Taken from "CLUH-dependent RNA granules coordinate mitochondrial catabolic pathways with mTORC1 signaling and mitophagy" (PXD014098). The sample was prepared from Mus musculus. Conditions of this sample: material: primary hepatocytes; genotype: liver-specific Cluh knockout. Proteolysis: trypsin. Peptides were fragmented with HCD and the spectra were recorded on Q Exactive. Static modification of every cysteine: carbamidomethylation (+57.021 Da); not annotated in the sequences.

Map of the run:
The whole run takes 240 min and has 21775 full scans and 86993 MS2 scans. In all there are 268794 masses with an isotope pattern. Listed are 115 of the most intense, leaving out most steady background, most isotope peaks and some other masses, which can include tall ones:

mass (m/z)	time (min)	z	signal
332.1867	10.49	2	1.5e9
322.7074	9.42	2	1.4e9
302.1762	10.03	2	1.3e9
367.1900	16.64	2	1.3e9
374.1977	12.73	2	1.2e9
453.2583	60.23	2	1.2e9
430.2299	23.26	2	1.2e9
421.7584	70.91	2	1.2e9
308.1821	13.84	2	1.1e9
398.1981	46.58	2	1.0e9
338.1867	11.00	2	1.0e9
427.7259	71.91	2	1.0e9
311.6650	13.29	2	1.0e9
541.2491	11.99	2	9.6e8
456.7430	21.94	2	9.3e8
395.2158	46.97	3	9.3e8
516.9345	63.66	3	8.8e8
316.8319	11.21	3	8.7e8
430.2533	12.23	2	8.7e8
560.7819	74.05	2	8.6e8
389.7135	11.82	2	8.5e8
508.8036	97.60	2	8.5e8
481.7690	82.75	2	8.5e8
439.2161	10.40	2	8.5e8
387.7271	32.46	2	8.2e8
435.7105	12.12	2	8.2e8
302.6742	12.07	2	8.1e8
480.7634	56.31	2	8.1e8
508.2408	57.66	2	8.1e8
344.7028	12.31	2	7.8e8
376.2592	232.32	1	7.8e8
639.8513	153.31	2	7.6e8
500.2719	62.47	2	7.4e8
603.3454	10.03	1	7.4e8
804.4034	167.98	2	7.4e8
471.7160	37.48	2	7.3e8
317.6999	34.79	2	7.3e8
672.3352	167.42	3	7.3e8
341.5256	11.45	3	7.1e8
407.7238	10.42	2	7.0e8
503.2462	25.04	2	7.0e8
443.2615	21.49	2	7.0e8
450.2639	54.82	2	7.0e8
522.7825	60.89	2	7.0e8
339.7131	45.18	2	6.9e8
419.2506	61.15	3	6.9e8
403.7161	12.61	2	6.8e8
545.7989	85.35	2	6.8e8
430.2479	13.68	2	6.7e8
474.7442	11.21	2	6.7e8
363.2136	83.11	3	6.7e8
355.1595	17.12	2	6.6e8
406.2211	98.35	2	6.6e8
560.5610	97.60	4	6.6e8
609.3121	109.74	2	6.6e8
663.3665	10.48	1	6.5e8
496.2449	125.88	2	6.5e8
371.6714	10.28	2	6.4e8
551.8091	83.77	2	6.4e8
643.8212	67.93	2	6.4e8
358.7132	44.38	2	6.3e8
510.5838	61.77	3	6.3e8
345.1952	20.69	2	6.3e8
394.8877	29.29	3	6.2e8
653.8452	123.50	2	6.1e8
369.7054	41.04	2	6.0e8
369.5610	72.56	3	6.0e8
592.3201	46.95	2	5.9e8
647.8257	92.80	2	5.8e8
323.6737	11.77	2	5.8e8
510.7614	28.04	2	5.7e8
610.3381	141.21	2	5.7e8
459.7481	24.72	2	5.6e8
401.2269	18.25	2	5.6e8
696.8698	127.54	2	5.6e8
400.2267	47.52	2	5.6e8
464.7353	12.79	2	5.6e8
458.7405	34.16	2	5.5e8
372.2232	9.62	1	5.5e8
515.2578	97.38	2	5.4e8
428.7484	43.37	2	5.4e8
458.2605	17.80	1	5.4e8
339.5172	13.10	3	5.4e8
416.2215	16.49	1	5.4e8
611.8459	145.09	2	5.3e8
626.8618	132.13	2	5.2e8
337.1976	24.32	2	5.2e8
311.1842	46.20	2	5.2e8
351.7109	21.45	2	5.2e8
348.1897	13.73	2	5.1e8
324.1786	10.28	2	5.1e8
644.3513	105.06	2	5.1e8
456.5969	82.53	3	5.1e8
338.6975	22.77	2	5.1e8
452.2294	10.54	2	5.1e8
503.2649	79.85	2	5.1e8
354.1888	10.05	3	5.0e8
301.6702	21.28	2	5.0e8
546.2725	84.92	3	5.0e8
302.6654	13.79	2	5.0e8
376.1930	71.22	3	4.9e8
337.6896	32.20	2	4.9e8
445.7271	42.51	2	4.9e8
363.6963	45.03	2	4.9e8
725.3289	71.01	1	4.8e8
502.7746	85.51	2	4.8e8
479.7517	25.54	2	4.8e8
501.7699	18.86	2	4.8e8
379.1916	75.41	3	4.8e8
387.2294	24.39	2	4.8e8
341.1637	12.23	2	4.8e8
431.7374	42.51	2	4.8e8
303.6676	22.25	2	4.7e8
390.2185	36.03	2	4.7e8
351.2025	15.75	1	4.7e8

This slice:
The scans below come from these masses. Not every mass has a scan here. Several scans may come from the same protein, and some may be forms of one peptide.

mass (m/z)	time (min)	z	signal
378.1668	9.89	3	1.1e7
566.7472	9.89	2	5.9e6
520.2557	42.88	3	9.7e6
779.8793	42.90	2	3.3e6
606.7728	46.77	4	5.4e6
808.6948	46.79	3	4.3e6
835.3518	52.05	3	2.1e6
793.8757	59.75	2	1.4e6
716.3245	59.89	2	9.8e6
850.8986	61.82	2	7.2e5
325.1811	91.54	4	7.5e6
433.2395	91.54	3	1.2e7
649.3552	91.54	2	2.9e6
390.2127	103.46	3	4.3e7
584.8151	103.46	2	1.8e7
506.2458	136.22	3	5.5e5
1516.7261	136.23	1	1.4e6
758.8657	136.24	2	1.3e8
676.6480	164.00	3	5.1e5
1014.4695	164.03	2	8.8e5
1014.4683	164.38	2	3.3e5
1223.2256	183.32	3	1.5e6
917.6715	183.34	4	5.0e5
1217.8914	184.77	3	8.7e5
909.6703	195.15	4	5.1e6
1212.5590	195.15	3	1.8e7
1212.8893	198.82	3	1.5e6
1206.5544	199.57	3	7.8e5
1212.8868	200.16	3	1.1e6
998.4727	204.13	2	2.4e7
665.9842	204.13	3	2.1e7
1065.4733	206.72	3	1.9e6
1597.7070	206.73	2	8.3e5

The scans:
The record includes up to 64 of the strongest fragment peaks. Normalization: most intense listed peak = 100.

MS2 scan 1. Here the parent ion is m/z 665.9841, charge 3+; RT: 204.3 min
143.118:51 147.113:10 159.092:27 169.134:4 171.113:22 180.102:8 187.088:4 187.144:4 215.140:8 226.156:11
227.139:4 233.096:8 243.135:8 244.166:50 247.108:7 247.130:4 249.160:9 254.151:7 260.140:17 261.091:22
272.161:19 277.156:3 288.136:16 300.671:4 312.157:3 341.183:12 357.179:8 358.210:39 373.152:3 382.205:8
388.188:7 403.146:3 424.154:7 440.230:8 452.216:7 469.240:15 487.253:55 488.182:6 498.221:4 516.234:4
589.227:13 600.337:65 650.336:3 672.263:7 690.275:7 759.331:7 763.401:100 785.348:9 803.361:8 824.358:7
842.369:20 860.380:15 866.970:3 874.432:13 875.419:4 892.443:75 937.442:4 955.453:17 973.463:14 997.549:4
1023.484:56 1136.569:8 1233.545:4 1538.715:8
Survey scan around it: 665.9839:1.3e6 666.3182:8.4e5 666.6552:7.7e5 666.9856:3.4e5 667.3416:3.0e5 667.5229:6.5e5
Interpreted peaks: y1 +K 147.113, y2 +P 244.166, y3 +N 358.210, y4 +E 487.253, y5 +L 600.337, y5 2+ 300.671, y6 +Y 763.401, y6 2+ 382.205, y7 +E 892.443, y8 +M 1023.484, y9 +L 1136.569, y13 1538.715, b2 +GI 171.113, b3 +T 272.161, b7 759.331, b8 +T 860.380, b9 +L 973.463, b11 +ME 1233.545, y2-H2O 226.156, y2-NH3 227.139, y3-NH3 341.183, y4-H2O 469.240, y7-H2O 874.432, y7-NH3 875.419, b3-H2O 254.151, b4-H2O 440.230, b8-H2O 842.369, b9-H2O 955.453, a2 143.118, internal IT-CO 187.144, internal IT 215.140, internal ME-CO 233.096, internal LE 243.135, internal YL-CO 249.160, internal TW-CO 260.140, internal ME 261.091, internal YL 277.156, internal TW 288.136, internal LEN 357.179, internal WGE 373.152, internal GEDT 403.146, internal MEY 424.154, internal WGED 488.182, imm W 159.092
Interpretation: GITWGEDTLMEYLENPK 0.99
Source protein: Cytochrome c, somatic (Cycs, P62897)

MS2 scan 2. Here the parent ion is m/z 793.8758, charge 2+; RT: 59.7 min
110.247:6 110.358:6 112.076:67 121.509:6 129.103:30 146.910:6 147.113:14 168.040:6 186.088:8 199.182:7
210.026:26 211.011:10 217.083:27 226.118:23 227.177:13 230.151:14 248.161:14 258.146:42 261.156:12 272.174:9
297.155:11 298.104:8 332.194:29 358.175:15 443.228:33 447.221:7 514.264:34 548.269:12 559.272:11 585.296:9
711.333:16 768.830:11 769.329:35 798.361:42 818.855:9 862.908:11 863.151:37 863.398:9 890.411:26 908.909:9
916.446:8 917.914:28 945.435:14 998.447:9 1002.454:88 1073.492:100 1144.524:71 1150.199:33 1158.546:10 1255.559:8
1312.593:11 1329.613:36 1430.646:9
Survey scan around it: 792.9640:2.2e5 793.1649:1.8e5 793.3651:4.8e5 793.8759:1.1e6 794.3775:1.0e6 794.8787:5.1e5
Interpreted peaks: y1 +K 147.113, y2 +N 261.156, y3 +A 332.194, y4 +D 447.221, y5 +T 548.269, y6 +Y 711.333, y7 +S 798.361, y8 +F 945.435, y9 +G 1002.454, y10 +A 1073.492, y11 +A 1144.524, y13 +GQ 1329.613, y14 +T 1430.646, b2 +(+27.99)-KT 258.146, b4 +GQ 443.228, b5 +A 514.264, b6 +A 585.296, b12 1255.559, y13-NH3 1312.593, b3-H2O 297.155, a1 129.103, a2 230.151, internal GQ 186.088, internal TD 217.083, internal TGQA 358.175
Interpretation: (+27.99)-KTGQAAGFSYTDANK 0.45; K(+27.99)TGQAAGFSYTDANK 0.40
Source protein: Cytochrome c, somatic (Cycs, P62897)

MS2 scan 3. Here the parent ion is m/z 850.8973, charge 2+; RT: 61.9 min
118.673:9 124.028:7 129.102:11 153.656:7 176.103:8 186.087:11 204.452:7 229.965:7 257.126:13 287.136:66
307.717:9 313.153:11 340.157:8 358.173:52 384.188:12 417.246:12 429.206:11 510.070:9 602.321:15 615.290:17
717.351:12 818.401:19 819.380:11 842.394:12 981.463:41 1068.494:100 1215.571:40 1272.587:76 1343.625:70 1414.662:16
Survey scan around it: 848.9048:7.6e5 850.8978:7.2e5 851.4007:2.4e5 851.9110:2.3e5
Interpreted peaks: y3 +K(+27.99)NK 417.246, y5 +AN 602.321, y6 +D 717.351, y7 +T 818.401, y8 +Y 981.463, y9 +S 1068.494, y10 +F 1215.571, y11 +G 1272.587, y12 +A 1343.625, y13 +A 1414.662, b3 +TGQ 287.136, b4 +A 358.173, b5 +A 429.206, y1-H2O 129.102, b7-H2O 615.290, internal GQ 186.087, internal GQA 257.126
Interpretation: TGQAAGFSYTDANK(+27.99)NK 0.85
Source protein: Cytochrome c, somatic (Cycs, P62897)

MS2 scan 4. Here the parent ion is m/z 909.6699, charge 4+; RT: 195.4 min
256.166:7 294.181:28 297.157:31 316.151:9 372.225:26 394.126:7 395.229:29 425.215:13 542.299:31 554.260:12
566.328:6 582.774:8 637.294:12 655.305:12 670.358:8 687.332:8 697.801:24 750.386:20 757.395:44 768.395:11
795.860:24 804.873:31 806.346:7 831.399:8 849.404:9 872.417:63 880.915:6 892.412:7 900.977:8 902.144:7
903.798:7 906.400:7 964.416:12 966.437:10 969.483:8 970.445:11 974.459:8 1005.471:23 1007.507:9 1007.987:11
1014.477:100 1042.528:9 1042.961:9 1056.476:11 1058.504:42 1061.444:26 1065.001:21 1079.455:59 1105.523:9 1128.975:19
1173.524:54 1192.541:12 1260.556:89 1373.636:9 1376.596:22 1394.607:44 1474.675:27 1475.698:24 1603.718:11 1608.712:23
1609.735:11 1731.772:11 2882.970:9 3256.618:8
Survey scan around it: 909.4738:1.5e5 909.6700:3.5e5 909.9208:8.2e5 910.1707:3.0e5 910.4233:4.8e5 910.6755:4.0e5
Interpreted peaks: y2 +FK 294.181, y3 +T 395.229, y4 +F 542.299, y5 +Q 670.358, y6 +S 757.395, y7 +D 872.417, y8 +W 1058.504, y9 +D 1173.524, y10 +S 1260.556, y11 +L 1373.636, y11 2+ 687.332, y12 +T 1474.675, y13 +E 1603.718, y14 +Q 1731.772, y17 2+ +PAQ 1014.477, y18 2+ +T 1065.001, b7 849.404, b8 +D 964.416, b9 +D 1079.455, b10 +L 1192.541, b12 +SD 1394.607, b12 2+ 697.801, b14 +LT 1608.712, b14 2+ 804.873, y17-H2O 2+ 1005.471, y18-NH3 2+ 1056.476, b7-H2O 831.399, b9-H2O 1061.444, b12-H2O 1376.596, b14-H2O 2+ 795.860, internal PAQ 297.157, internal DLS 316.151, internal YDD 394.126, internal PAQQ 425.215, internal PAQQE 554.260, internal PAQQET 655.305
Interpretation: EALKDEYDDLSDLTPAQQETLSDWDSQFTFK 0.99
Source protein: Membrane-associated progesterone receptor component 1 (Pgrmc1, O55022)

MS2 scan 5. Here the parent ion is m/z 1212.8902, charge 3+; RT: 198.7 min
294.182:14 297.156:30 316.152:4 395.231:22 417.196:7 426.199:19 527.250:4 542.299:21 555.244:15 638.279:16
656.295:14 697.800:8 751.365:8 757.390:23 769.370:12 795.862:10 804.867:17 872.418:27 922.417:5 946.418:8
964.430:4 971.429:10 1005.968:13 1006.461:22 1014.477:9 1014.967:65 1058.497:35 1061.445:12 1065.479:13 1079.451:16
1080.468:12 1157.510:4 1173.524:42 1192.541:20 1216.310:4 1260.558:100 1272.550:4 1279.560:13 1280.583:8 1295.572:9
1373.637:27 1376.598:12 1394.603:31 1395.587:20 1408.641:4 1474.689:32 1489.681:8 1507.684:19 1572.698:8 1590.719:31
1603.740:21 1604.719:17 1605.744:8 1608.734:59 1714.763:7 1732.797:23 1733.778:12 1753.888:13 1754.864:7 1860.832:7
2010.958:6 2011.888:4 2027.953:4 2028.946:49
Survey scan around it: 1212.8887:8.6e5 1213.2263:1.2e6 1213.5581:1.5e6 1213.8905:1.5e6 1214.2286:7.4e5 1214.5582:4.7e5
Relative to scan 4, this peptide measures about 1.00 Da heavier. The peaks in common include scan 4's y6, y7, y8, y9, y10, y11, y12 and y13. Moved by the same mass, divided by the ion's charge: scan 4's y17 2+ to 1014.967.
Interpreted peaks: y2 +FK 294.182, y3 +T 395.231, y4 +F 542.299, y6 +SQ 757.390, y7 +D 872.418, y8 +W 1058.497, y9 +D 1173.524, y10 +S 1260.558, y11 +L 1373.637, y12 +T 1474.689, y13 +E 1603.740, y15 +QQ(+0.98) 1860.832, y17 2+ +PA 1014.967, b8 964.430, b9 +D 1079.451, b10 +L 1192.541, b12 +SD 1394.603, b12 2+ 697.800, b13 +L 1507.684, b14 +T 1608.734, b14 2+ 804.867, y14-H2O 1714.763, y17-NH3 2011.888, y17-H2O 2+ 1005.968, y17-NH3 2+ 1006.461, b8-H2O 946.418, b9-H2O 1061.445, b12-H2O 1376.598, b13-H2O 1489.681, b14-H2O 1590.719, b14-H2O 2+ 795.862, internal PAQ 297.156, internal DLS 316.152, internal SDLT 417.196, internal PAQQ(+0.98) 426.199, internal PAQQ(+0.98)E 555.244, internal PAQQ(+0.98)ET 656.295
Interpretation: EALKDEYDDLSDLTPAQQ(+0.98)ETLSDWDSQFTFK 0.70; EALKDEYDDLSDLTPAQ(+0.98)QETLSDWDSQFTFK 0.15; EALKDEYDDLSDLTPAQQETLSDWDSQFTFK selected as M+1 0.05
Source protein: Membrane-associated progesterone receptor component 1 (Pgrmc1, O55022)

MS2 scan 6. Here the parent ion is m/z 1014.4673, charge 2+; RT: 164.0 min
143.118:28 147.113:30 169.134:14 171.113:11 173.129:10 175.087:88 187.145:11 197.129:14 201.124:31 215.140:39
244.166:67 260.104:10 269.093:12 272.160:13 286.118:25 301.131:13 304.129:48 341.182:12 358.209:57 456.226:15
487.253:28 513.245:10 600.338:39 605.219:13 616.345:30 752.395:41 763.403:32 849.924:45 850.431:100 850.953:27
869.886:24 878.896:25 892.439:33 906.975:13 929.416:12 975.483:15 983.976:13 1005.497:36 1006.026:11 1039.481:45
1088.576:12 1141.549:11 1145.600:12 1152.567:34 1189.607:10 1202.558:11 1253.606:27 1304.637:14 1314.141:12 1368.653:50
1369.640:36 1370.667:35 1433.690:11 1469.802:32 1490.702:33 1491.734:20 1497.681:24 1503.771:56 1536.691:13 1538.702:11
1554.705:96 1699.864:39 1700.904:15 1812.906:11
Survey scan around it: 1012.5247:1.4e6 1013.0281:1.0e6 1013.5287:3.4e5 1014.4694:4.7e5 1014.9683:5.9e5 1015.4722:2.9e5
Compared with scan 1, this peptide measures about 31.99 Da heavier. Shared peaks include scan 1's b3, y1, y2, y3, y4, y5, y6 and y7.
Interpreted peaks: y1 +K 147.113, y2 +P 244.166, y3 +N 358.209, y4 +E 487.253, y5 +L 600.338, y6 +Y 763.403, y7 +E 892.439, y8 +M(+15.99) 1039.481, y9 +L 1152.567, y10 +T 1253.606, y11 +D 1368.653, y12 +E 1497.681, y13 +G 1554.705, y14 2+ +W(+15.99) 878.896, y15 2+ +T 929.416, b2 +GI 171.113, b3 +T 272.160, y3-NH3 341.182, y8-CH4SO 975.483, y10-CH4SO 1189.607, y11-CH4SO 1304.637, y12-CH4SO 1433.690, y13-CH4SO 1490.702, y13-H2O 1536.691, y14-H2O 2+ 869.886, b4-H2O 456.226, b5-H2O 513.245, a2 143.118, internal IT-CO 187.145, internal IT-H2O 197.129, internal IT 215.140, internal W(+15.99)G 260.104, internal TW(+15.99)-H2O 286.118, internal TW(+15.99) 304.129
Interpretation: GITW(+15.99)GEDTLM(+15.99)EYLENPK 0.90
Source protein: Cytochrome c, somatic (Cycs, P62897)

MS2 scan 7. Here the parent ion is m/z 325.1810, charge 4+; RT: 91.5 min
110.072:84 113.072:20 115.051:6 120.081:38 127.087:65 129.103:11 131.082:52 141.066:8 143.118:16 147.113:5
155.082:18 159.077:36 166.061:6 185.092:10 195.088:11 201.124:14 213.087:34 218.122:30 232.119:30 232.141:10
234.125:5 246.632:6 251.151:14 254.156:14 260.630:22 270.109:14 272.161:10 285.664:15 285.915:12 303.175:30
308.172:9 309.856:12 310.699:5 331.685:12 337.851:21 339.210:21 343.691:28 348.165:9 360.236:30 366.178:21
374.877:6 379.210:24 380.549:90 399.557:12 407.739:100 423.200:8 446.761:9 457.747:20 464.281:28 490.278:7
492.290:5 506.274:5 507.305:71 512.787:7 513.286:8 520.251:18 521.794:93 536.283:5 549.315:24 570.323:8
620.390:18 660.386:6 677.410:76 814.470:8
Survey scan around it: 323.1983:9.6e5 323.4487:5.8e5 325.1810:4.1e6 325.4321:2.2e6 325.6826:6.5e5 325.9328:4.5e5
Interpreted peaks: y1 +K 147.113, y3 +GR 360.236, y4 +F 507.305, y4 2+ 254.156, y5 +L 620.390, y5 2+ 310.699, y6 +G 677.410, y6 2+ 339.210, y7 +H 814.470, y7 2+ 407.739, y7 3+ 272.161, y8 2+ +L 464.281, y8 3+ 309.856, y9 2+ +N(+0.98) 521.794, y10 2+ +P 570.323, y10 3+ 380.549, y10 4+ 285.664, y11 3+ +G 399.557, b2 +TG 159.077, y1-H2O 129.103, y4-NH3 490.278, y6-NH3 660.386, y9-NH3 2+ 513.286, b2-H2O 141.066, a2 131.082, internal GP-CO 127.087, internal GP 155.082, internal PN(+0.98)-CO 185.092, internal HG 195.088, internal PN(+0.98) 213.087, internal LH 251.151, internal GPN(+0.98) 270.109, internal LHG 308.172, internal N(+0.98)LH 366.178, internal N(+0.98)LHG 423.200, internal PN(+0.98)LHG 520.251, imm H 110.072, imm F 120.081, y10 4+ isotope 285.915
Interpretation: TGPN(+0.98)LHGLFGRK 0.99
Source protein: Cytochrome c, somatic (Cycs, P62897)

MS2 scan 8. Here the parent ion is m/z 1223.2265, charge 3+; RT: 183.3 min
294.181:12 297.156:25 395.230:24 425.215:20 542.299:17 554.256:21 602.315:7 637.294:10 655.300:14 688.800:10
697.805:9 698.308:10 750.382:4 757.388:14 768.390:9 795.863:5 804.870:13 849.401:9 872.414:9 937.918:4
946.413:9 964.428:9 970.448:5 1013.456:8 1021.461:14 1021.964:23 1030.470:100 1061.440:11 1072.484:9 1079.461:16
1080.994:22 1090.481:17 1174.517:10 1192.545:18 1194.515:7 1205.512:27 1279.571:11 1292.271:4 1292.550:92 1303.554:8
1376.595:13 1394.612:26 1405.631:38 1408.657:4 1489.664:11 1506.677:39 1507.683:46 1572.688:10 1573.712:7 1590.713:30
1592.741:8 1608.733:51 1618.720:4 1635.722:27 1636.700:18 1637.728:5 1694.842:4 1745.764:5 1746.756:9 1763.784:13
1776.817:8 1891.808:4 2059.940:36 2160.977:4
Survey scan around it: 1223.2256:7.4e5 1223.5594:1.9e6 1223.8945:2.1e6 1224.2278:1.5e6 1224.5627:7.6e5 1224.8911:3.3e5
Relative to scan 4, the neutral mass is about 32.01 Da heavier. The peaks in common include scan 4's b12 2+, b14, b14 2+, y2, y3, y4, y6 and y7. Shifted by that mass: scan 4's y9 to 1205.512, y10 to 1292.550, y11 to 1405.631, y12 to 1506.677, y13 to 1635.722.
Interpreted peaks: y2 +FK 294.181, y3 +T 395.230, y4 +F 542.299, y6 +SQ 757.388, y7 +D 872.414, y8 +W(+31.99) 1090.481, y9 +D 1205.512, y10 +S 1292.550, y11 +L 1405.631, y12 +T 1506.677, y13 +E 1635.722, y14 +Q 1763.784, y15 2+ +Q 946.413, y17 +PA 2059.940, y17 2+ 1030.470, y18 +T 2160.977, y18 2+ 1080.994, b7 849.401, b8 +D 964.428, b9 +D 1079.461, b10 +L 1192.545, b11 +S 1279.571, b12 +D 1394.612, b12 2+ 697.805, b13 +L 1507.683, b14 +T 1608.733, b14 2+ 804.870, b16 +PA 1776.817, y8-H2O 1072.484, y14-H2O 1745.764, y14-NH3 1746.756, y15-NH3 2+ 937.918, y17-H2O 2+ 1021.461, y17-NH3 2+ 1021.964, b9-H2O 1061.440, b10-H2O 1174.517, b12-H2O 1376.595, b12-H2O 2+ 688.800, b13-H2O 1489.664, b14-H2O 1590.713, b14-H2O 2+ 795.863, internal PAQ 297.156, internal PAQQ 425.215, internal PAQQE 554.256, b12 2+ isotope 698.308
Interpretation: EALKDEYDDLSDLTPAQQETLSDW(+31.99)DSQFTFK 0.90
Source protein: Membrane-associated progesterone receptor component 1 (Pgrmc1, O55022)

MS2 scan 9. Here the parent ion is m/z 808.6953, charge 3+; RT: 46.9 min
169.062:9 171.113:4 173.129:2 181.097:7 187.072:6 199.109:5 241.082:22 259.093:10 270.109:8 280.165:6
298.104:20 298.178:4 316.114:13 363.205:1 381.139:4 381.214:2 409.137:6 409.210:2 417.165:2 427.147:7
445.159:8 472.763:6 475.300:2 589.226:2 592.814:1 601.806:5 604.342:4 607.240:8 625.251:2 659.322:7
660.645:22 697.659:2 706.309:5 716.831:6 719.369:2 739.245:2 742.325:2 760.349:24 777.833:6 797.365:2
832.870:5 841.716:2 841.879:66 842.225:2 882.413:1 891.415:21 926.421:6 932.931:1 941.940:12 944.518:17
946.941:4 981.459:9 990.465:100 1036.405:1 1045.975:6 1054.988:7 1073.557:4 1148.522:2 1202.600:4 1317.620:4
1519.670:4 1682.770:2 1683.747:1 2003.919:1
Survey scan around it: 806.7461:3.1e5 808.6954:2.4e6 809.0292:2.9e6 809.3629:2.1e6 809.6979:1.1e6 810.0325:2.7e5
Interpreted peaks: y4 475.300, y5 +E 604.342, y6 +D 719.369, y8 +PK 944.518, y8 2+ 472.763, y9 +E 1073.557, y10 +E 1202.600, y10 2+ 601.806, y11 +D 1317.620, y11 2+ 659.322, y12 2+ +D 716.831, y13 2+ +S 760.349, y14 +Y 1682.770, y14 2+ 841.879, y15 2+ +V 891.415, y16 2+ +T 941.940, y17 2+ +P 990.465, y18 2+ +E 1054.988, b2 +EG 187.072, b3 +E 316.114, b4 +E 445.159, b7 +PTV 742.325, y14-H2O 2+ 832.870, y15-H2O 2+ 882.413, y16-H2O 2+ 932.931, y17-H2O 2+ 981.459, y18-H2O 2+ 1045.975, b2-H2O 169.062, b3-H2O 298.104, b4-H2O 427.147, b6-H2O 625.251, a4 417.165, internal PT-CO 171.113, internal PT-H2O 181.097, internal PT 199.109, internal EE-H2O 241.082, internal EE 259.093, internal PTV-H2O 280.165, internal PTV 298.178
Interpretation: EGEEPTVYSDDEEPKDETARK 0.99
Source protein: Membrane-associated progesterone receptor component 1 (Pgrmc1, O55022)

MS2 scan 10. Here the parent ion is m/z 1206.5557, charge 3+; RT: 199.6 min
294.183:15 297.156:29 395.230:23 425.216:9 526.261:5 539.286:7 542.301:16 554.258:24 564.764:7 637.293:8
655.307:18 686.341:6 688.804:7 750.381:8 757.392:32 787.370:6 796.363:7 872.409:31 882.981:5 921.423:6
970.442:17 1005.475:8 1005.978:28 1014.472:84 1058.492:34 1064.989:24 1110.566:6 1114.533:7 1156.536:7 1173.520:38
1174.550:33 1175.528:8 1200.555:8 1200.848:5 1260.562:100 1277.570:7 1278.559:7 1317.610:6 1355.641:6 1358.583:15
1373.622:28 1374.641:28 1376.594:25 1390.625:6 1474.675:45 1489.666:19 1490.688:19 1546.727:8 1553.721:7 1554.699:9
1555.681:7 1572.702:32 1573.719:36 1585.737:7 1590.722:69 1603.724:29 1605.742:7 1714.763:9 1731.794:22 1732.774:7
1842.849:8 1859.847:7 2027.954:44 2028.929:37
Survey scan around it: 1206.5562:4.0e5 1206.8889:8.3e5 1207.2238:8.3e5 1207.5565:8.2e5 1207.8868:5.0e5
Interpreted peaks: y2 +FK 294.183, y3 +T 395.230, y4 +F 542.301, y6 +SQ 757.392, y7 +D 872.409, y8 +W 1058.492, y9 +D 1173.520, y10 +S 1260.562, y11 +L 1373.622, y12 +T 1474.675, y13 +E 1603.724, y14 +Q 1731.794, y15 +Q 1859.847, y17 +PA 2027.954, y17 2+ 1014.472, y18 2+ +T 1064.989, b6 686.341, b12 1376.594, b12 2+ 688.804, b13 +L 1489.666, b14 +T 1590.722, y11-H2O 1355.641, y13-H2O 1585.737, y14-NH3 1714.763, y15-NH3 1842.849, y15-H2O 2+ 921.423, y17-H2O 2+ 1005.475, y17-NH3 2+ 1005.978, b5-H2O 539.286, b10-H2O 1156.536, b12-H2O 1358.583, b14-H2O 1572.702, b14-NH3 1573.719, precursor-H2O 3+ 1200.555, internal PAQ 297.156, internal PAQQ 425.216, internal PAQQE 554.258, internal PAQQET 655.307
Interpretation: EALKDEYD(-18.01)DLSDLTPAQQETLSDWDSQFTFK 0.30; EALKDEYDD(-18.01)LSDLTPAQQETLSDWDSQFTFK 0.30; EALKDEYDDLSD(-18.01)LTPAQQETLSDWDSQFTFK 0.15; EALKDEYDDLS(-18.01)DLTPAQQETLSDWDSQFTFK 0.05
Source protein: Membrane-associated progesterone receptor component 1 (Pgrmc1, O55022)

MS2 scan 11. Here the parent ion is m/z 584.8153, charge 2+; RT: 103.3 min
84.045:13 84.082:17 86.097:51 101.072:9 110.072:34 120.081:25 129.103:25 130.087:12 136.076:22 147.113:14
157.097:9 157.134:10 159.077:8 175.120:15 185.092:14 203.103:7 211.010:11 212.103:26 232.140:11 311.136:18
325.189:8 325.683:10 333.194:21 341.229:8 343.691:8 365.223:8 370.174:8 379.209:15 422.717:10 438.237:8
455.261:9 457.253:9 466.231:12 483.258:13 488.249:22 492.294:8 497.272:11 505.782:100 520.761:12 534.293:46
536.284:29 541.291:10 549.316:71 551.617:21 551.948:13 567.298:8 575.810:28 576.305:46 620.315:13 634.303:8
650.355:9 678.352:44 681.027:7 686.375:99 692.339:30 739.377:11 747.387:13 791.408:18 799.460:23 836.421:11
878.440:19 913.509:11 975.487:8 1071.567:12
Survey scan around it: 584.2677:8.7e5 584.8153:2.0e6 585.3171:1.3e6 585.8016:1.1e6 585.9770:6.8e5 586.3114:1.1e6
Against scan 7, the neutral mass is about 129.08 Da lighter. Recurring here: scan 7's b2. Moved by the same mass, divided by the ion's charge: that scan's y9 2+ to 457.253 (y8 2+ here), y10 2+ to 505.782 (y9 2+ here).
Interpreted peaks: y1 +R 175.120, y2 +G 232.140, y3 +F 379.209, y4 +L 492.294, y5 +G 549.316, y6 +H 686.375, y6 2+ 343.691, y7 +L 799.460, y8 +N 913.509, y8 2+ 457.253, y9 2+ +P 505.782, y10 2+ +G 534.293, b2 +TG 159.077, b4 +PN 370.174, b5 +L 483.258, b6 +H 620.315, y9-NH3 2+ 497.272, b5-NH3 466.231, a5 455.261, precursor-H2O 2+ 575.810, precursor-NH3 2+ 576.305, internal PN 212.103, internal PNL 325.189, imm L/I 86.097, imm H 110.072, imm F 120.081
Interpretation: TGPNLHGLFGR 0.99
Source protein: Cytochrome c, somatic (Cycs, P62897)

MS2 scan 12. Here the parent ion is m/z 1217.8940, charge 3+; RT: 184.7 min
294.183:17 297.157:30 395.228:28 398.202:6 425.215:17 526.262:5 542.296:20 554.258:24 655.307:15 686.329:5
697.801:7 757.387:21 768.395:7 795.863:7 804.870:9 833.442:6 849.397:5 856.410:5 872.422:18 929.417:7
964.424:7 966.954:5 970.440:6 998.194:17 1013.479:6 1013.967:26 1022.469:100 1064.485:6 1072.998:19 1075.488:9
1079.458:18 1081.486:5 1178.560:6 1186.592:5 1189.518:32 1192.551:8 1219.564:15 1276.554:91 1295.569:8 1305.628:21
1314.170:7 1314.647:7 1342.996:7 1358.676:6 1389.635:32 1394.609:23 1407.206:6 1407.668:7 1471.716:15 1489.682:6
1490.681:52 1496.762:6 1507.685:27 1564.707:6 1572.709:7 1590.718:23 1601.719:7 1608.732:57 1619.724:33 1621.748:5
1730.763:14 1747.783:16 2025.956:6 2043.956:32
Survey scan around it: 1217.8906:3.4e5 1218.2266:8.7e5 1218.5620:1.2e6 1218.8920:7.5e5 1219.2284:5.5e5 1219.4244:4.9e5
Against scan 4, the neutral mass is about 16.01 Da heavier. Recurring here: scan 4's b12 2+, b14, b14 2+, y2, y3, y4, y6 and y7. Moved by the same mass: scan 4's y9 to 1189.518, y10 to 1276.554, y11 to 1389.635, y12 to 1490.681, y13 to 1619.724.
Interpreted peaks: y2 +FK 294.183, y3 +T 395.228, y4 +F 542.296, y6 +SQ 757.387, y7 +D 872.422, y9 +DW(+15.99) 1189.518, y10 +S 1276.554, y11 +L 1389.635, y12 +T 1490.681, y13 +E 1619.724, y14 +Q 1747.783, y17 +PAQ 2043.956, y17 2+ 1022.469, y18 2+ +T 1072.998, b6 686.329, b7 +Y 849.397, b8 +D 964.424, b9 +D 1079.458, b10 +L 1192.551, b12 +SD 1394.609, b12 2+ 697.801, b13 +L 1507.685, b14 +T 1608.732, b14 2+ 804.870, b19 2+ 1081.486, y13-H2O 1601.719, y14-NH3 1730.763, y15-H2O 2+ 929.417, y17-H2O 2025.956, y17-H2O 2+ 1013.479, y17-NH3 2+ 1013.967, y18-NH3 2+ 1064.485, b13-H2O 1489.682, b14-H2O 1590.718, b14-H2O 2+ 795.863, internal PAQ 297.157, internal TPAQ 398.202, internal PAQQ 425.215, internal PAQQE 554.258, internal PAQQET 655.307
Interpretation: EALKDEYDDLSDLTPAQQETLSDW(+15.99)DSQFTFK 0.75
Source protein: Membrane-associated progesterone receptor component 1 (Pgrmc1, O55022), if the peptide is right

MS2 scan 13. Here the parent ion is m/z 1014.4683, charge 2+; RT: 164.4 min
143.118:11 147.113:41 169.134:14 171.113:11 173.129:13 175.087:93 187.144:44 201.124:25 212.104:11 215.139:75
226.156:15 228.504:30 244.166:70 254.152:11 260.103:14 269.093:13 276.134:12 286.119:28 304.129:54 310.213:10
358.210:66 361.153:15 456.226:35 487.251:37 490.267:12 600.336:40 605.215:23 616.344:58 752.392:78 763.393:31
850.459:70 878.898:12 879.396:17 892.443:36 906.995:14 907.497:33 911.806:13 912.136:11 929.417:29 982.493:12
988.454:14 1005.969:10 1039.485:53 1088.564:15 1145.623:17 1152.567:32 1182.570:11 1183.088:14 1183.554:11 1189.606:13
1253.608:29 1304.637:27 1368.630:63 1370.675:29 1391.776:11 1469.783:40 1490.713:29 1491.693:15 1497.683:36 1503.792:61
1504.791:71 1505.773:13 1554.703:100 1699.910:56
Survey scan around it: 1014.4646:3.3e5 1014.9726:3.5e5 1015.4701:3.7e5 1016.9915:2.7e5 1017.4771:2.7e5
The same precursor as scan 6 and at about the same time. Recurring here: scan 6's y8, y9, y10, y11, y12, y13, y14 2+ and y15 2+.
Interpreted peaks: y1 +K 147.113, y2 +P 244.166, y3 +N 358.210, y4 +E 487.251, y5 +L 600.336, y6 +Y 763.393, y7 +E 892.443, y8 +M(+15.99) 1039.485, y9 +L 1152.567, y10 +T 1253.608, y11 +D 1368.630, y12 +E 1497.683, y13 +G 1554.703, y14 2+ +W(+15.99) 878.898, y15 2+ +T 929.417, b2 +GI 171.113, y2-H2O 226.156, y9-CH4SO 1088.564, y10-CH4SO 1189.606, y11-CH4SO 1304.637, y13-CH4SO 1490.713, b3-H2O 254.152, b4-H2O 456.226, a2 143.118, internal TW(+15.99)G 361.153, y14 2+ isotope 879.396
Interpretation: GITW(+15.99)GEDTLM(+15.99)EYLENPK 0.90
Source protein: Cytochrome c, somatic (Cycs, P62897)

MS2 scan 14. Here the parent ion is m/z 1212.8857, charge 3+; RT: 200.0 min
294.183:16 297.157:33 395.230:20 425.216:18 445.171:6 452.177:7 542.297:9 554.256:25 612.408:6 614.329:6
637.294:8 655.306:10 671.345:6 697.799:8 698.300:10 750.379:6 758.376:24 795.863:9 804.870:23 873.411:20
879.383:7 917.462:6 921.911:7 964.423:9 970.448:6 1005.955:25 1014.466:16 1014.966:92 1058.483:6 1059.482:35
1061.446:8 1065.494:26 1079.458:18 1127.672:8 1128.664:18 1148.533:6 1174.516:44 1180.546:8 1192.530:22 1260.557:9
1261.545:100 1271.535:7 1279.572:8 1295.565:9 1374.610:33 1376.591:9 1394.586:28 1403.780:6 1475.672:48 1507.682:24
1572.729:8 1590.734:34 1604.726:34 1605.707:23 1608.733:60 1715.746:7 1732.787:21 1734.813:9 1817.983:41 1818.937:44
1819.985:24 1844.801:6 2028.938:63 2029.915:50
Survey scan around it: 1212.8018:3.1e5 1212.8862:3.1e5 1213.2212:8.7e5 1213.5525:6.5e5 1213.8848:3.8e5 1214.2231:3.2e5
Against scan 4, the neutral mass is about 0.98 Da heavier. Shared peaks include that scan's b10, b12, b12 2+, b14, b14 2+, y2, y3 and y4. Shifted by that mass: scan 4's y5 to 671.345, y6 to 758.376, y7 to 873.411, y8 to 1059.482, y9 to 1174.516.
Interpreted peaks: y2 +FK 294.183, y3 +T 395.230, y4 +F 542.297, y5 +Q(+0.98) 671.345, y6 +S 758.376, y7 +D 873.411, y8 +W 1059.482, y9 +D 1174.516, y10 +S 1261.545, y11 +L 1374.610, y12 +T 1475.672, y13 +E 1604.726, y14 +Q 1732.787, y17 +PAQ 2028.938, y17 2+ 1014.966, y18 2+ +T 1065.494, b8 964.423, b9 +D 1079.458, b10 +L 1192.530, b11 +S 1279.572, b12 +D 1394.586, b12 2+ 697.799, b13 +L 1507.682, b14 +T 1608.733, b14 2+ 804.870, y14-NH3 1715.746, y15-H2O 2+ 921.911, y17-H2O 2+ 1005.955, b9-H2O 1061.446, b12-H2O 1376.591, b14-H2O 1590.734, b14-H2O 2+ 795.863, internal PAQ 297.157, internal PAQQ 425.216, internal PAQQE 554.256, internal PAQQET 655.306, b12 2+ isotope 698.300
Interpretation: EALKDEYDDLSDLTPAQQETLSDWDSQ(+0.98)FTFK 0.99
Source protein: Membrane-associated progesterone receptor component 1 (Pgrmc1, O55022)

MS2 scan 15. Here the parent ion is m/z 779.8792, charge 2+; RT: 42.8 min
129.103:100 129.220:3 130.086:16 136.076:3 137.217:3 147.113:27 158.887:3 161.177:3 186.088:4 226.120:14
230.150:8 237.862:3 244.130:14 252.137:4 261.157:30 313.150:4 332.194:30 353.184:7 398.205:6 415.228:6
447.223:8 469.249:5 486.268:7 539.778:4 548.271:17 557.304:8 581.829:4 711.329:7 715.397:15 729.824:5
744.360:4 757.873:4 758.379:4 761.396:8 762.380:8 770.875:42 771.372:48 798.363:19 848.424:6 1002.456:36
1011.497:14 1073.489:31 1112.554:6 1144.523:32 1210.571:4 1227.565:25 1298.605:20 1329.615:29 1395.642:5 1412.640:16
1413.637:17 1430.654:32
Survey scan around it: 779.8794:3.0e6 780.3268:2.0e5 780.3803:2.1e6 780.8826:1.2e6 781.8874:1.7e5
Interpreted peaks: y1 +K 147.113, y2 +N 261.157, y3 +A 332.194, y4 +D 447.223, y5 +T 548.271, y6 +Y 711.329, y7 +S 798.363, y9 +GF 1002.456, y10 +A 1073.489, y11 +A 1144.523, y13 +GQ 1329.615, y14 +T 1430.654, b2 +KT 230.150, b4 +GQ 415.228, b5 +A 486.268, b6 +A 557.304, b8 +GF 761.396, b9 +S 848.424, b10 +Y 1011.497, b11 +T 1112.554, b12 +D 1227.565, b13 +A 1298.605, b14 +N 1412.640, y1-H2O 129.103, y1-NH3 130.086, y2-NH3 244.130, y14-NH3 1413.637, b4-NH3 398.205, b5-NH3 469.249, b8-NH3 744.360, b14-NH3 1395.642, precursor-H2O 2+ 770.875, precursor-NH3 2+ 771.372, internal GQ 186.088, imm Y 136.076
Interpretation: KTGQAAGFSYTDANK 0.99
Source protein: Cytochrome c, somatic (Cycs, P62897)

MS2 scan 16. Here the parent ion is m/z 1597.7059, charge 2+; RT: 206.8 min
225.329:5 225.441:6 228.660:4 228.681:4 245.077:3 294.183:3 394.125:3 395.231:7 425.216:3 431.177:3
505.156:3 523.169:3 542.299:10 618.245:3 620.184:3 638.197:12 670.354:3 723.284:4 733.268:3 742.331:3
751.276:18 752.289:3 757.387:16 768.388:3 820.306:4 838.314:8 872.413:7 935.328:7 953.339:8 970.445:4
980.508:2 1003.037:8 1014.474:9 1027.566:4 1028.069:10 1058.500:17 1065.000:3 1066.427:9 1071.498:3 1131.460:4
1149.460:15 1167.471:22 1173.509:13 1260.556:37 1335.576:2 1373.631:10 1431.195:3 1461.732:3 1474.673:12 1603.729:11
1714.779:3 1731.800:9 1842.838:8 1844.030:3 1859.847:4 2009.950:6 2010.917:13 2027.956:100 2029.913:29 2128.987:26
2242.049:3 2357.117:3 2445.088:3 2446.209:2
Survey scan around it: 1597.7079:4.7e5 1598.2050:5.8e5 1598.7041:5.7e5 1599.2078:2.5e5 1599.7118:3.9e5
Against scan 4, the neutral mass is about 441.25 Da lighter. Shared peaks include scan 4's y9, y10, y11, y12, y13, y14, y17 2+ and y18 2+. Shifted by that mass: that scan's b8 to 523.169 (b4 here), b9 to 638.197 (b5 here), b10 to 751.276 (b6 here), b12 to 953.339 (b8 here), b14 to 1167.471 (b10 here).
Interpreted peaks: y2 +FK 294.183, y3 +T 395.231, y4 +F 542.299, y5 +Q 670.354, y6 +S 757.387, y7 +D 872.413, y8 +W 1058.500, y9 +D 1173.509, y10 +S 1260.556, y11 +L 1373.631, y12 +T 1474.673, y13 +E 1603.729, y14 +Q 1731.800, y15 +Q 1859.847, y17 +PA 2027.956, y17 2+ 1014.474, y18 +T 2128.987, y18 2+ 1065.000, y19 +L 2242.049, y20 +D 2357.117, b2 +DE 245.077, b4 +YD 523.169, b5 +D 638.197, b6 +L 751.276, b7 +S 838.314, b8 +D 953.339, b9 +L 1066.427, b10 +T 1167.471, b12 +PA 1335.576, y14-NH3 1714.779, y15-NH3 1842.838, y17-H2O 2009.950, y17-NH3 2010.917, b4-H2O 505.156, b5-H2O 620.184, b6-H2O 733.268, b7-H2O 820.306, b8-H2O 935.328, b10-H2O 1149.460, a6 723.284, internal YDD 394.125, internal PAQQ 425.216, internal DDLS 431.177
Interpretation: DEYDDLSDLTPAQQETLSDWDSQFTFK 0.99
Source protein: Membrane-associated progesterone receptor component 1 (Pgrmc1, O55022)

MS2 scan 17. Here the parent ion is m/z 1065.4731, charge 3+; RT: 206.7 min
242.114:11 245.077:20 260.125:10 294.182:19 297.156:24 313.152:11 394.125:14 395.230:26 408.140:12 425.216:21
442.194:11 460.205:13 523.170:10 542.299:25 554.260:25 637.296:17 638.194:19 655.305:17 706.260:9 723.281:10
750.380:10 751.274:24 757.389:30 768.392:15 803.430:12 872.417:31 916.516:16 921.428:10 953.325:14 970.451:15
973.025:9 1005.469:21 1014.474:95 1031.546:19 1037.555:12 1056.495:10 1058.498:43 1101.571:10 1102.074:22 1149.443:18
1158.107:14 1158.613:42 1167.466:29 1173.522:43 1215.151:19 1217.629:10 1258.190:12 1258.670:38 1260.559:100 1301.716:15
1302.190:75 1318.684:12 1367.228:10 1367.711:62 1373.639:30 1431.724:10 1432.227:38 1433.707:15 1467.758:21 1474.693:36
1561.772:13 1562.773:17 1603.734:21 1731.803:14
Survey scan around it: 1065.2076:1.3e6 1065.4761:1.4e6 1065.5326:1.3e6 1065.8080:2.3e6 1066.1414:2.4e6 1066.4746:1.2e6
The same neutral mass as scan 16, at another charge and at about the same time. Recurring here: scan 16's y8, y9, y10, y11, y12, y13, y14 and y17 2+.
Interpreted peaks: y2 +FK 294.182, y3 +T 395.230, y4 +F 542.299, y6 +SQ 757.389, y7 +D 872.417, y8 +W 1058.498, y9 +D 1173.522, y10 +S 1260.559, y11 +L 1373.639, y12 +T 1474.693, y13 +E 1603.734, y14 +Q 1731.803, y17 2+ +PAQ 1014.474, b2 +DE 245.077, b3 +Y 408.140, b4 +D 523.170, b5 +D 638.194, b6 +L 751.274, b10 1167.466, y15-H2O 2+ 921.428, y17-H2O 2+ 1005.469, y18-NH3 2+ 1056.495, a6 723.281, internal PAQ 297.156, internal YDD 394.125, internal PAQQ 425.216, internal PAQQE 554.260, internal PAQQET 655.305
Interpretation: DEYDDLSDLTPAQQETLSDWDSQFTFK 0.99
Source protein: Membrane-associated progesterone receptor component 1 (Pgrmc1, O55022)

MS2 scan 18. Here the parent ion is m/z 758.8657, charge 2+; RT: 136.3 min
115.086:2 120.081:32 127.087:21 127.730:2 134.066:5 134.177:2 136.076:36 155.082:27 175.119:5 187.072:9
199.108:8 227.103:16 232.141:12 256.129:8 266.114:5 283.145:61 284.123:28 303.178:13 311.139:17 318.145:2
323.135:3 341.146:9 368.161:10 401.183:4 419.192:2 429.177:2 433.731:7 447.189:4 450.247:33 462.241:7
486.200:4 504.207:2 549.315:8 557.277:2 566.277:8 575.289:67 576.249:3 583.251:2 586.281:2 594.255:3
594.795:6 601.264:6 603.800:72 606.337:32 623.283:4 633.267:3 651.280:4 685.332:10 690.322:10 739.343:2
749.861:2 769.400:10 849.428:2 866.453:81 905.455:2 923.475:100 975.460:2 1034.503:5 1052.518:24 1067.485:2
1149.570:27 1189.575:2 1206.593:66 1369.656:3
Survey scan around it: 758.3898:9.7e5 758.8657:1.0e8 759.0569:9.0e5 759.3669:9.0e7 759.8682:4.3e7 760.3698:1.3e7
Interpreted peaks: y1 +R 175.119, y2 +G 232.141, y3 +A 303.178, y4 +F 450.247, y5 +V 549.315, y6 +G 606.337, y7 +Y 769.400, y8 +P 866.453, y8 2+ 433.731, y9 +G 923.475, y9 2+ 462.241, y10 +E 1052.518, y11 +P 1149.570, y11 2+ 575.289, y12 +G 1206.593, y12 2+ 603.800, y13 +Y 1369.656, y13 2+ 685.332, b2 +FY 311.139, b3 +G 368.161, b5 +PE 594.255, b6 +G 651.280, b10 1067.485, y8-NH3 849.428, y10-H2O 1034.503, y12-NH3 1189.575, y12-H2O 2+ 594.795, b5-H2O 576.249, b6-H2O 633.267, a2 283.145, a6 623.283, precursor-H2O 2+ 749.861, internal GP-CO 127.087, internal GP 155.082, internal EG 187.072, internal PE-CO 199.108, internal PE 227.103, internal GPE-H2O 266.114, internal GPE 284.123, internal YGP 318.145, internal GPEG 341.146, internal YGPE 447.189, internal PEGPYG 601.264, imm F 120.081, imm Y 136.076
Interpretation: FYGPEGPYGVFAGR 0.99
Source protein: Membrane-associated progesterone receptor component 1 (Pgrmc1, O55022)

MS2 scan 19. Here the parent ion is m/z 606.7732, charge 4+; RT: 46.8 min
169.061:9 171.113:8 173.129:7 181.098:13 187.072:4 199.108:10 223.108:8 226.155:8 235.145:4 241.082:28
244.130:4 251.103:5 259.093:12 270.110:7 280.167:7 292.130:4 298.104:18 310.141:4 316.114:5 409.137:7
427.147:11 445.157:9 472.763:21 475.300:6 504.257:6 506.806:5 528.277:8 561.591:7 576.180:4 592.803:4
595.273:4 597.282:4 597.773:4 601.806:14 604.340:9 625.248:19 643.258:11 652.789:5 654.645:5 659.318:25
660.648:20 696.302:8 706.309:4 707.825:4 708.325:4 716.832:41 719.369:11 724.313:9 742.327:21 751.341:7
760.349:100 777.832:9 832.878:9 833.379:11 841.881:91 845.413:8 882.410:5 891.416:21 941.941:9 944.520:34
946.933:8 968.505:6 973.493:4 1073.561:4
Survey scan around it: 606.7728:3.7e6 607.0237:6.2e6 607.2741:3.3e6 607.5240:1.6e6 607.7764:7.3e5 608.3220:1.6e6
Same neutral mass as scan 9, at another charge and at about the same time. Shared peaks include scan 9's y9, y10 2+, y11 2+, y12 2+, y13 2+, y14 2+, y15 2+ and y16 2+.
Interpreted peaks: y4 475.300, y5 +E 604.340, y6 +D 719.369, y8 +PK 944.520, y8 2+ 472.763, y9 +E 1073.561, y10 2+ +E 601.806, y11 2+ +D 659.318, y12 2+ +D 716.832, y13 2+ +S 760.349, y14 2+ +Y 841.881, y14 3+ 561.591, y15 2+ +V 891.416, y16 2+ +T 941.941, y17 3+ +P 660.648, b2 +EG 187.072, b3 +E 316.114, b4 +E 445.157, b6 +PT 643.258, b7 +V 742.327, y9-H2O 2+ 528.277, y10-H2O 2+ 592.803, y12-H2O 2+ 707.825, y12-NH3 2+ 708.325, y13-H2O 2+ 751.341, y14-H2O 2+ 832.878, y15-H2O 2+ 882.410, b2-H2O 169.061, b3-H2O 298.104, b4-H2O 427.147, b6-H2O 625.248, b7-H2O 724.313, internal PT-CO 171.113, internal PT-H2O 181.098, internal PT 199.108, internal YS-CO 223.108, internal PK 226.155, internal EE-H2O 241.082, internal KD 244.130, internal YS 251.103, internal EE 259.093, y14-H2O 2+ isotope 833.379
Interpretation: EGEEPTVYSDDEEPKDETARK 0.99
Source protein: Membrane-associated progesterone receptor component 1 (Pgrmc1, O55022)

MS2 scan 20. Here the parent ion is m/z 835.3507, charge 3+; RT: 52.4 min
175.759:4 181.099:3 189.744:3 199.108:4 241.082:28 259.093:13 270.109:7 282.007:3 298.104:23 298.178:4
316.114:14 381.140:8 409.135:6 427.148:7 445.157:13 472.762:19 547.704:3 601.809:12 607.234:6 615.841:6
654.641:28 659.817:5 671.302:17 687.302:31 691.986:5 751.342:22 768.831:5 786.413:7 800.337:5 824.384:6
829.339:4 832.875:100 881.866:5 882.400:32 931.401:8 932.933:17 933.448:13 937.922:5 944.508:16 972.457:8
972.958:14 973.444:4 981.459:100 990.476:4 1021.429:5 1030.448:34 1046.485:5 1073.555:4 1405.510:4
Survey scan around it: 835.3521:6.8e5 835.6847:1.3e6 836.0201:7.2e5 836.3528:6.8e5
Against scan 9, this peptide measures about 79.97 Da heavier. Recurring here: that scan's b3, b4, y8, y8 2+, y9 and y10 2+. Shifted by that mass, divided by the ion's charge: that scan's y13 2+ to 800.337, y14 2+ to 881.866, y15 2+ to 931.401, y17 2+ to 1030.448.
Interpreted peaks: y8 944.508, y8 2+ 472.762, y9 +E 1073.555, y10 2+ +E 601.809, y13 2+ +S(+79.97)DD 800.337, y14 2+ +Y 881.866, y15 2+ +V 931.401, y17 2+ +PT 1030.448, b3 +EGE 316.114, b4 +E 445.157, y13-H3PO4 2+ 751.342, y14-H3PO4 2+ 832.875, y15-H3PO4 2+ 882.400, y16-H3PO4 2+ 932.933, y17-H3PO4 2+ 981.459, y17-H2O 2+ 1021.429, b3-H2O 298.104, b4-H2O 427.148, precursor-H2O 3+ 829.339, internal PT-H2O 181.099, internal PT 199.108, internal EE-H2O 241.082, internal EE 259.093, internal PTV 298.178
Interpretation: EGEEPTVYS(+79.97)DDEEPKDETARK 0.85
Source protein: Membrane-associated progesterone receptor component 1 (Pgrmc1, O55022)

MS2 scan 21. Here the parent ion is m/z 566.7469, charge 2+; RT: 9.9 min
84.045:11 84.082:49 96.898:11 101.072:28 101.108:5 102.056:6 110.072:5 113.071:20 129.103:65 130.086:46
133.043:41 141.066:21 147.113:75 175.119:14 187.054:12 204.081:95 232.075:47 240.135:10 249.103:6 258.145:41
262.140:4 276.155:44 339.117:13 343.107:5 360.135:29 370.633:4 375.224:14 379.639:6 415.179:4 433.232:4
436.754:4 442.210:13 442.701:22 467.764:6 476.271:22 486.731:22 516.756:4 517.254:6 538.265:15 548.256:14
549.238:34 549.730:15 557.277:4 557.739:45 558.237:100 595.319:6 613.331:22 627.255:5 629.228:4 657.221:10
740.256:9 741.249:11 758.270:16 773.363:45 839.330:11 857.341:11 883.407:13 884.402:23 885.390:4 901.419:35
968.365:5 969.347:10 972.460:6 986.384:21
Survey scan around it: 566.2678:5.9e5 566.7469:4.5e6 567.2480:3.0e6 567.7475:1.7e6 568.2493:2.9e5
Interpreted peaks: y1 +K 147.113, y2 +E 276.155, y3 +V 375.224, y4 +T 476.271, y5 +H 613.331, y6 +C 773.363, y7 +Q 901.419, y8 +A 972.460, y8 2+ 486.731, b2 +CA 232.075, b3 +Q 360.135, b5 +CH 657.221, b6 +T 758.270, b6 2+ 379.639, b7 +V 857.341, b8 +E 986.384, y1-H2O 129.103, y1-NH3 130.086, y2-H2O 258.145, y5-H2O 595.319, y7-H2O 883.407, y7-NH3 884.402, y7-H2O 2+ 442.210, y7-NH3 2+ 442.701, b3-NH3 343.107, b6-H2O 740.256, b6-NH3 741.249, b6-H2O 2+ 370.633, b7-H2O 839.330, b8-H2O 968.365, b8-NH3 969.347, a1 133.043, a2 204.081, a5 629.228, precursor-H2O 2+ 557.739, precursor-NH3 2+ 558.237, imm E-H2O 84.045, imm K-NH3 84.082, imm Q 101.072, imm K 101.108, imm E 102.056, imm H 110.072
Interpretation: CAQCHTVEK 0.99
Source protein: Cytochrome c, somatic (Cycs, P62897) (or a close relative)

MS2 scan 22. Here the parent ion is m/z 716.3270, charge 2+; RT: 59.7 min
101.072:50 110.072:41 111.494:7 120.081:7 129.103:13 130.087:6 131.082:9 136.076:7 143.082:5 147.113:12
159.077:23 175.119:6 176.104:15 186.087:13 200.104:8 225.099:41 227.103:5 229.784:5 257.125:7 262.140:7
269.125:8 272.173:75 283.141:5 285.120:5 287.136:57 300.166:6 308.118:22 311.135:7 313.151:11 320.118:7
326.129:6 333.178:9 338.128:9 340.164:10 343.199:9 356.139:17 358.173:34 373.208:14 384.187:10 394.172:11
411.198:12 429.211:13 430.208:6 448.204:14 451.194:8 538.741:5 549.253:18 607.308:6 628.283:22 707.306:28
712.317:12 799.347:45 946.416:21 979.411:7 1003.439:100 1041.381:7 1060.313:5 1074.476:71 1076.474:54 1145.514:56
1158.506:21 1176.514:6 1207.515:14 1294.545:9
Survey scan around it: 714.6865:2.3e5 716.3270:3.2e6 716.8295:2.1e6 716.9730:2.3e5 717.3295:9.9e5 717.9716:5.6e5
Against scan 3, this peptide measures about 269.14 Da lighter. Shared peaks include that scan's b3, b4 and b5. Shifted by that mass: that scan's y5 to 333.178 (y3 here), y6 to 448.204 (y4 here), y7 to 549.253 (y5 here), y8 to 712.317 (y6 here), y9 to 799.347 (y7 here).
Interpreted peaks: y1 +K 147.113, y2 +N(+0.98) 262.140, y3 +A 333.178, y4 +D 448.204, y5 +T 549.253, y6 +Y 712.317, y7 +S 799.347, y8 +F 946.416, y9 +G 1003.439, y10 +A 1074.476, y11 +A 1145.514, b2 +TG 159.077, b3 +Q 287.136, b4 +A 358.173, b5 +A 429.211, y1-H2O 129.103, y1-NH3 130.087, y12-H2O 2+ 628.283, b3-H2O 269.125, b4-H2O 340.164, b5-H2O 411.198, a2 131.082, internal AA 143.082, internal GQ 186.087, internal QA 200.104, internal GQA 257.125, imm Q 101.072, imm F 120.081, imm Y 136.076
Interpretation: TGQAAGFSYTDAN(+0.98)K 0.99
Source protein: Cytochrome c, somatic (Cycs, P62897)

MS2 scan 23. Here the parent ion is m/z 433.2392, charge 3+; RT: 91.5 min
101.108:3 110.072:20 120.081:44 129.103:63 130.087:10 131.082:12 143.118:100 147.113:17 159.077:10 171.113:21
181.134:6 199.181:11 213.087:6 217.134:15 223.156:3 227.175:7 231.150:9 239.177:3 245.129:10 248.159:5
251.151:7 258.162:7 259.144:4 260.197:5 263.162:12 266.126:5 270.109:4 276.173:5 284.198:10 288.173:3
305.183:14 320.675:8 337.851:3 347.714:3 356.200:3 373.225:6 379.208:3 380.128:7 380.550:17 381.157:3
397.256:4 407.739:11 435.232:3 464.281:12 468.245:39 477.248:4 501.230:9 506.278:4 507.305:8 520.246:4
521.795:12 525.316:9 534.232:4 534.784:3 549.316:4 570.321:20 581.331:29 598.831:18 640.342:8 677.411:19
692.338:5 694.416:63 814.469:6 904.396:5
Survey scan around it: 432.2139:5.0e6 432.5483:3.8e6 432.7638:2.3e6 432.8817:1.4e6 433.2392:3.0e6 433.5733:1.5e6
Same neutral mass as scan 7, in a different charge state and at about the same time. Shared peaks include scan 7's y4, y6, y7, y7 2+, y8 2+, y9 2+, y10 2+ and y10 3+.
Interpreted peaks: y1 +K 147.113, y4 +FGR 507.305, y6 +GL 677.411, y7 +H 814.469, y7 2+ 407.739, y8 2+ +L 464.281, y9 2+ +N(+0.98) 521.795, y10 2+ +P 570.321, y10 3+ 380.550, y11 2+ +G 598.831, b2 +TG 159.077, y1-H2O 129.103, y1-NH3 130.087, a2 131.082, internal GPN(+0.98) 270.109, imm K 101.108, imm H 110.072, imm F 120.081
Interpretation: TGPN(+0.98)LHGLFGRK 0.99
Source protein: Cytochrome c, somatic (Cycs, P62897)

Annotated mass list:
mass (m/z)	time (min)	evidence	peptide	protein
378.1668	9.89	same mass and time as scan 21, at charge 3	CAQCHTVEK	Cycs (or a close relative)
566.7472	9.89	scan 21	CAQCHTVEK	Cycs (or a close relative)
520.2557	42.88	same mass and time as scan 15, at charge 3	KTGQAAGFSYTDANK	Cycs
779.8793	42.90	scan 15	KTGQAAGFSYTDANK	Cycs
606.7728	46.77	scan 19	EGEEPTVYSDDEEPKDETARK	Pgrmc1
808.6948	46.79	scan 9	EGEEPTVYSDDEEPKDETARK	Pgrmc1
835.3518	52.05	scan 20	EGEEPTVYS(+79.97)DDEEPKDETARK	Pgrmc1
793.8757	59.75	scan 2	(+27.99)-KTGQAAGFSYTDANK (site uncertain)	Cycs
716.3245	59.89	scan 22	TGQAAGFSYTDAN(+0.98)K	Cycs
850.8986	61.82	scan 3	TGQAAGFSYTDANK(+27.99)NK	Cycs
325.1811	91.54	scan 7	TGPN(+0.98)LHGLFGRK	Cycs
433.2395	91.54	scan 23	TGPN(+0.98)LHGLFGRK	Cycs
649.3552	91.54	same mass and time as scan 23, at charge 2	TGPN(+0.98)LHGLFGRK	Cycs
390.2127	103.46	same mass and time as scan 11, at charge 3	TGPNLHGLFGR	Cycs
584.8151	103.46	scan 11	TGPNLHGLFGR	Cycs
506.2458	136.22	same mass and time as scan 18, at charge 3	FYGPEGPYGVFAGR	Pgrmc1
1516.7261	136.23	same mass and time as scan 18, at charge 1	FYGPEGPYGVFAGR	Pgrmc1
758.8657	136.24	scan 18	FYGPEGPYGVFAGR	Pgrmc1
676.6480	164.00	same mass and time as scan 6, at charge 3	GITW(+15.99)GEDTLM(+15.99)EYLENPK	Cycs
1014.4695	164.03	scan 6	GITW(+15.99)GEDTLM(+15.99)EYLENPK	Cycs
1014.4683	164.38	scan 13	GITW(+15.99)GEDTLM(+15.99)EYLENPK	Cycs
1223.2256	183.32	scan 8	EALKDEYDDLSDLTPAQQETLSDW(+31.99)DSQFTFK	Pgrmc1
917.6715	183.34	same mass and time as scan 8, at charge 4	EALKDEYDDLSDLTPAQQETLSDW(+31.99)DSQFTFK	Pgrmc1
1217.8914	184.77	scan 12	EALKDEYDDLSDLTPAQQETLSDW(+15.99)DSQFTFK (uncertain)	Pgrmc1, if the peptide is right
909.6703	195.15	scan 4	EALKDEYDDLSDLTPAQQETLSDWDSQFTFK	Pgrmc1
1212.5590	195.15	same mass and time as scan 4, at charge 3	EALKDEYDDLSDLTPAQQETLSDWDSQFTFK	Pgrmc1
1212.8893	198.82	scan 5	EALKDEYDDLSDLTPAQQ(+0.98)ETLSDWDSQFTFK (modification uncertain)	Pgrmc1
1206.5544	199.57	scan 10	EALKDEYD(-18.01)DLSDLTPAQQETLSDWDSQFTFK (site uncertain)	Pgrmc1
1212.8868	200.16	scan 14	EALKDEYDDLSDLTPAQQETLSDWDSQ(+0.98)FTFK	Pgrmc1
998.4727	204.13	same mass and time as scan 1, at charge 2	GITWGEDTLMEYLENPK	Cycs
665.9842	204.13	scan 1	GITWGEDTLMEYLENPK	Cycs
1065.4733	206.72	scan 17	DEYDDLSDLTPAQQETLSDWDSQFTFK	Pgrmc1
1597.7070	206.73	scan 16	DEYDDLSDLTPAQQETLSDWDSQFTFK	Pgrmc1

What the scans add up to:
- Scans 1, 2, 3, 6, 7, 11, 13, 15, 21, 22 and 23: 7 peptides of Cytochrome c, somatic (Cycs, P62897). These scans cover residues 15-23 and 29-73 of its 105 residues. 1 of the peptides could also come from a close relative.
- Scans 4, 5, 8, 9, 10, 14, 16, 17, 18, 19 and 20: 4 peptides of Membrane-associated progesterone receptor component 1 (Pgrmc1, O55022). These scans cover residues 106-119, 133-163 and 173-193 of its 195 residues. Scan 12 may belong here too.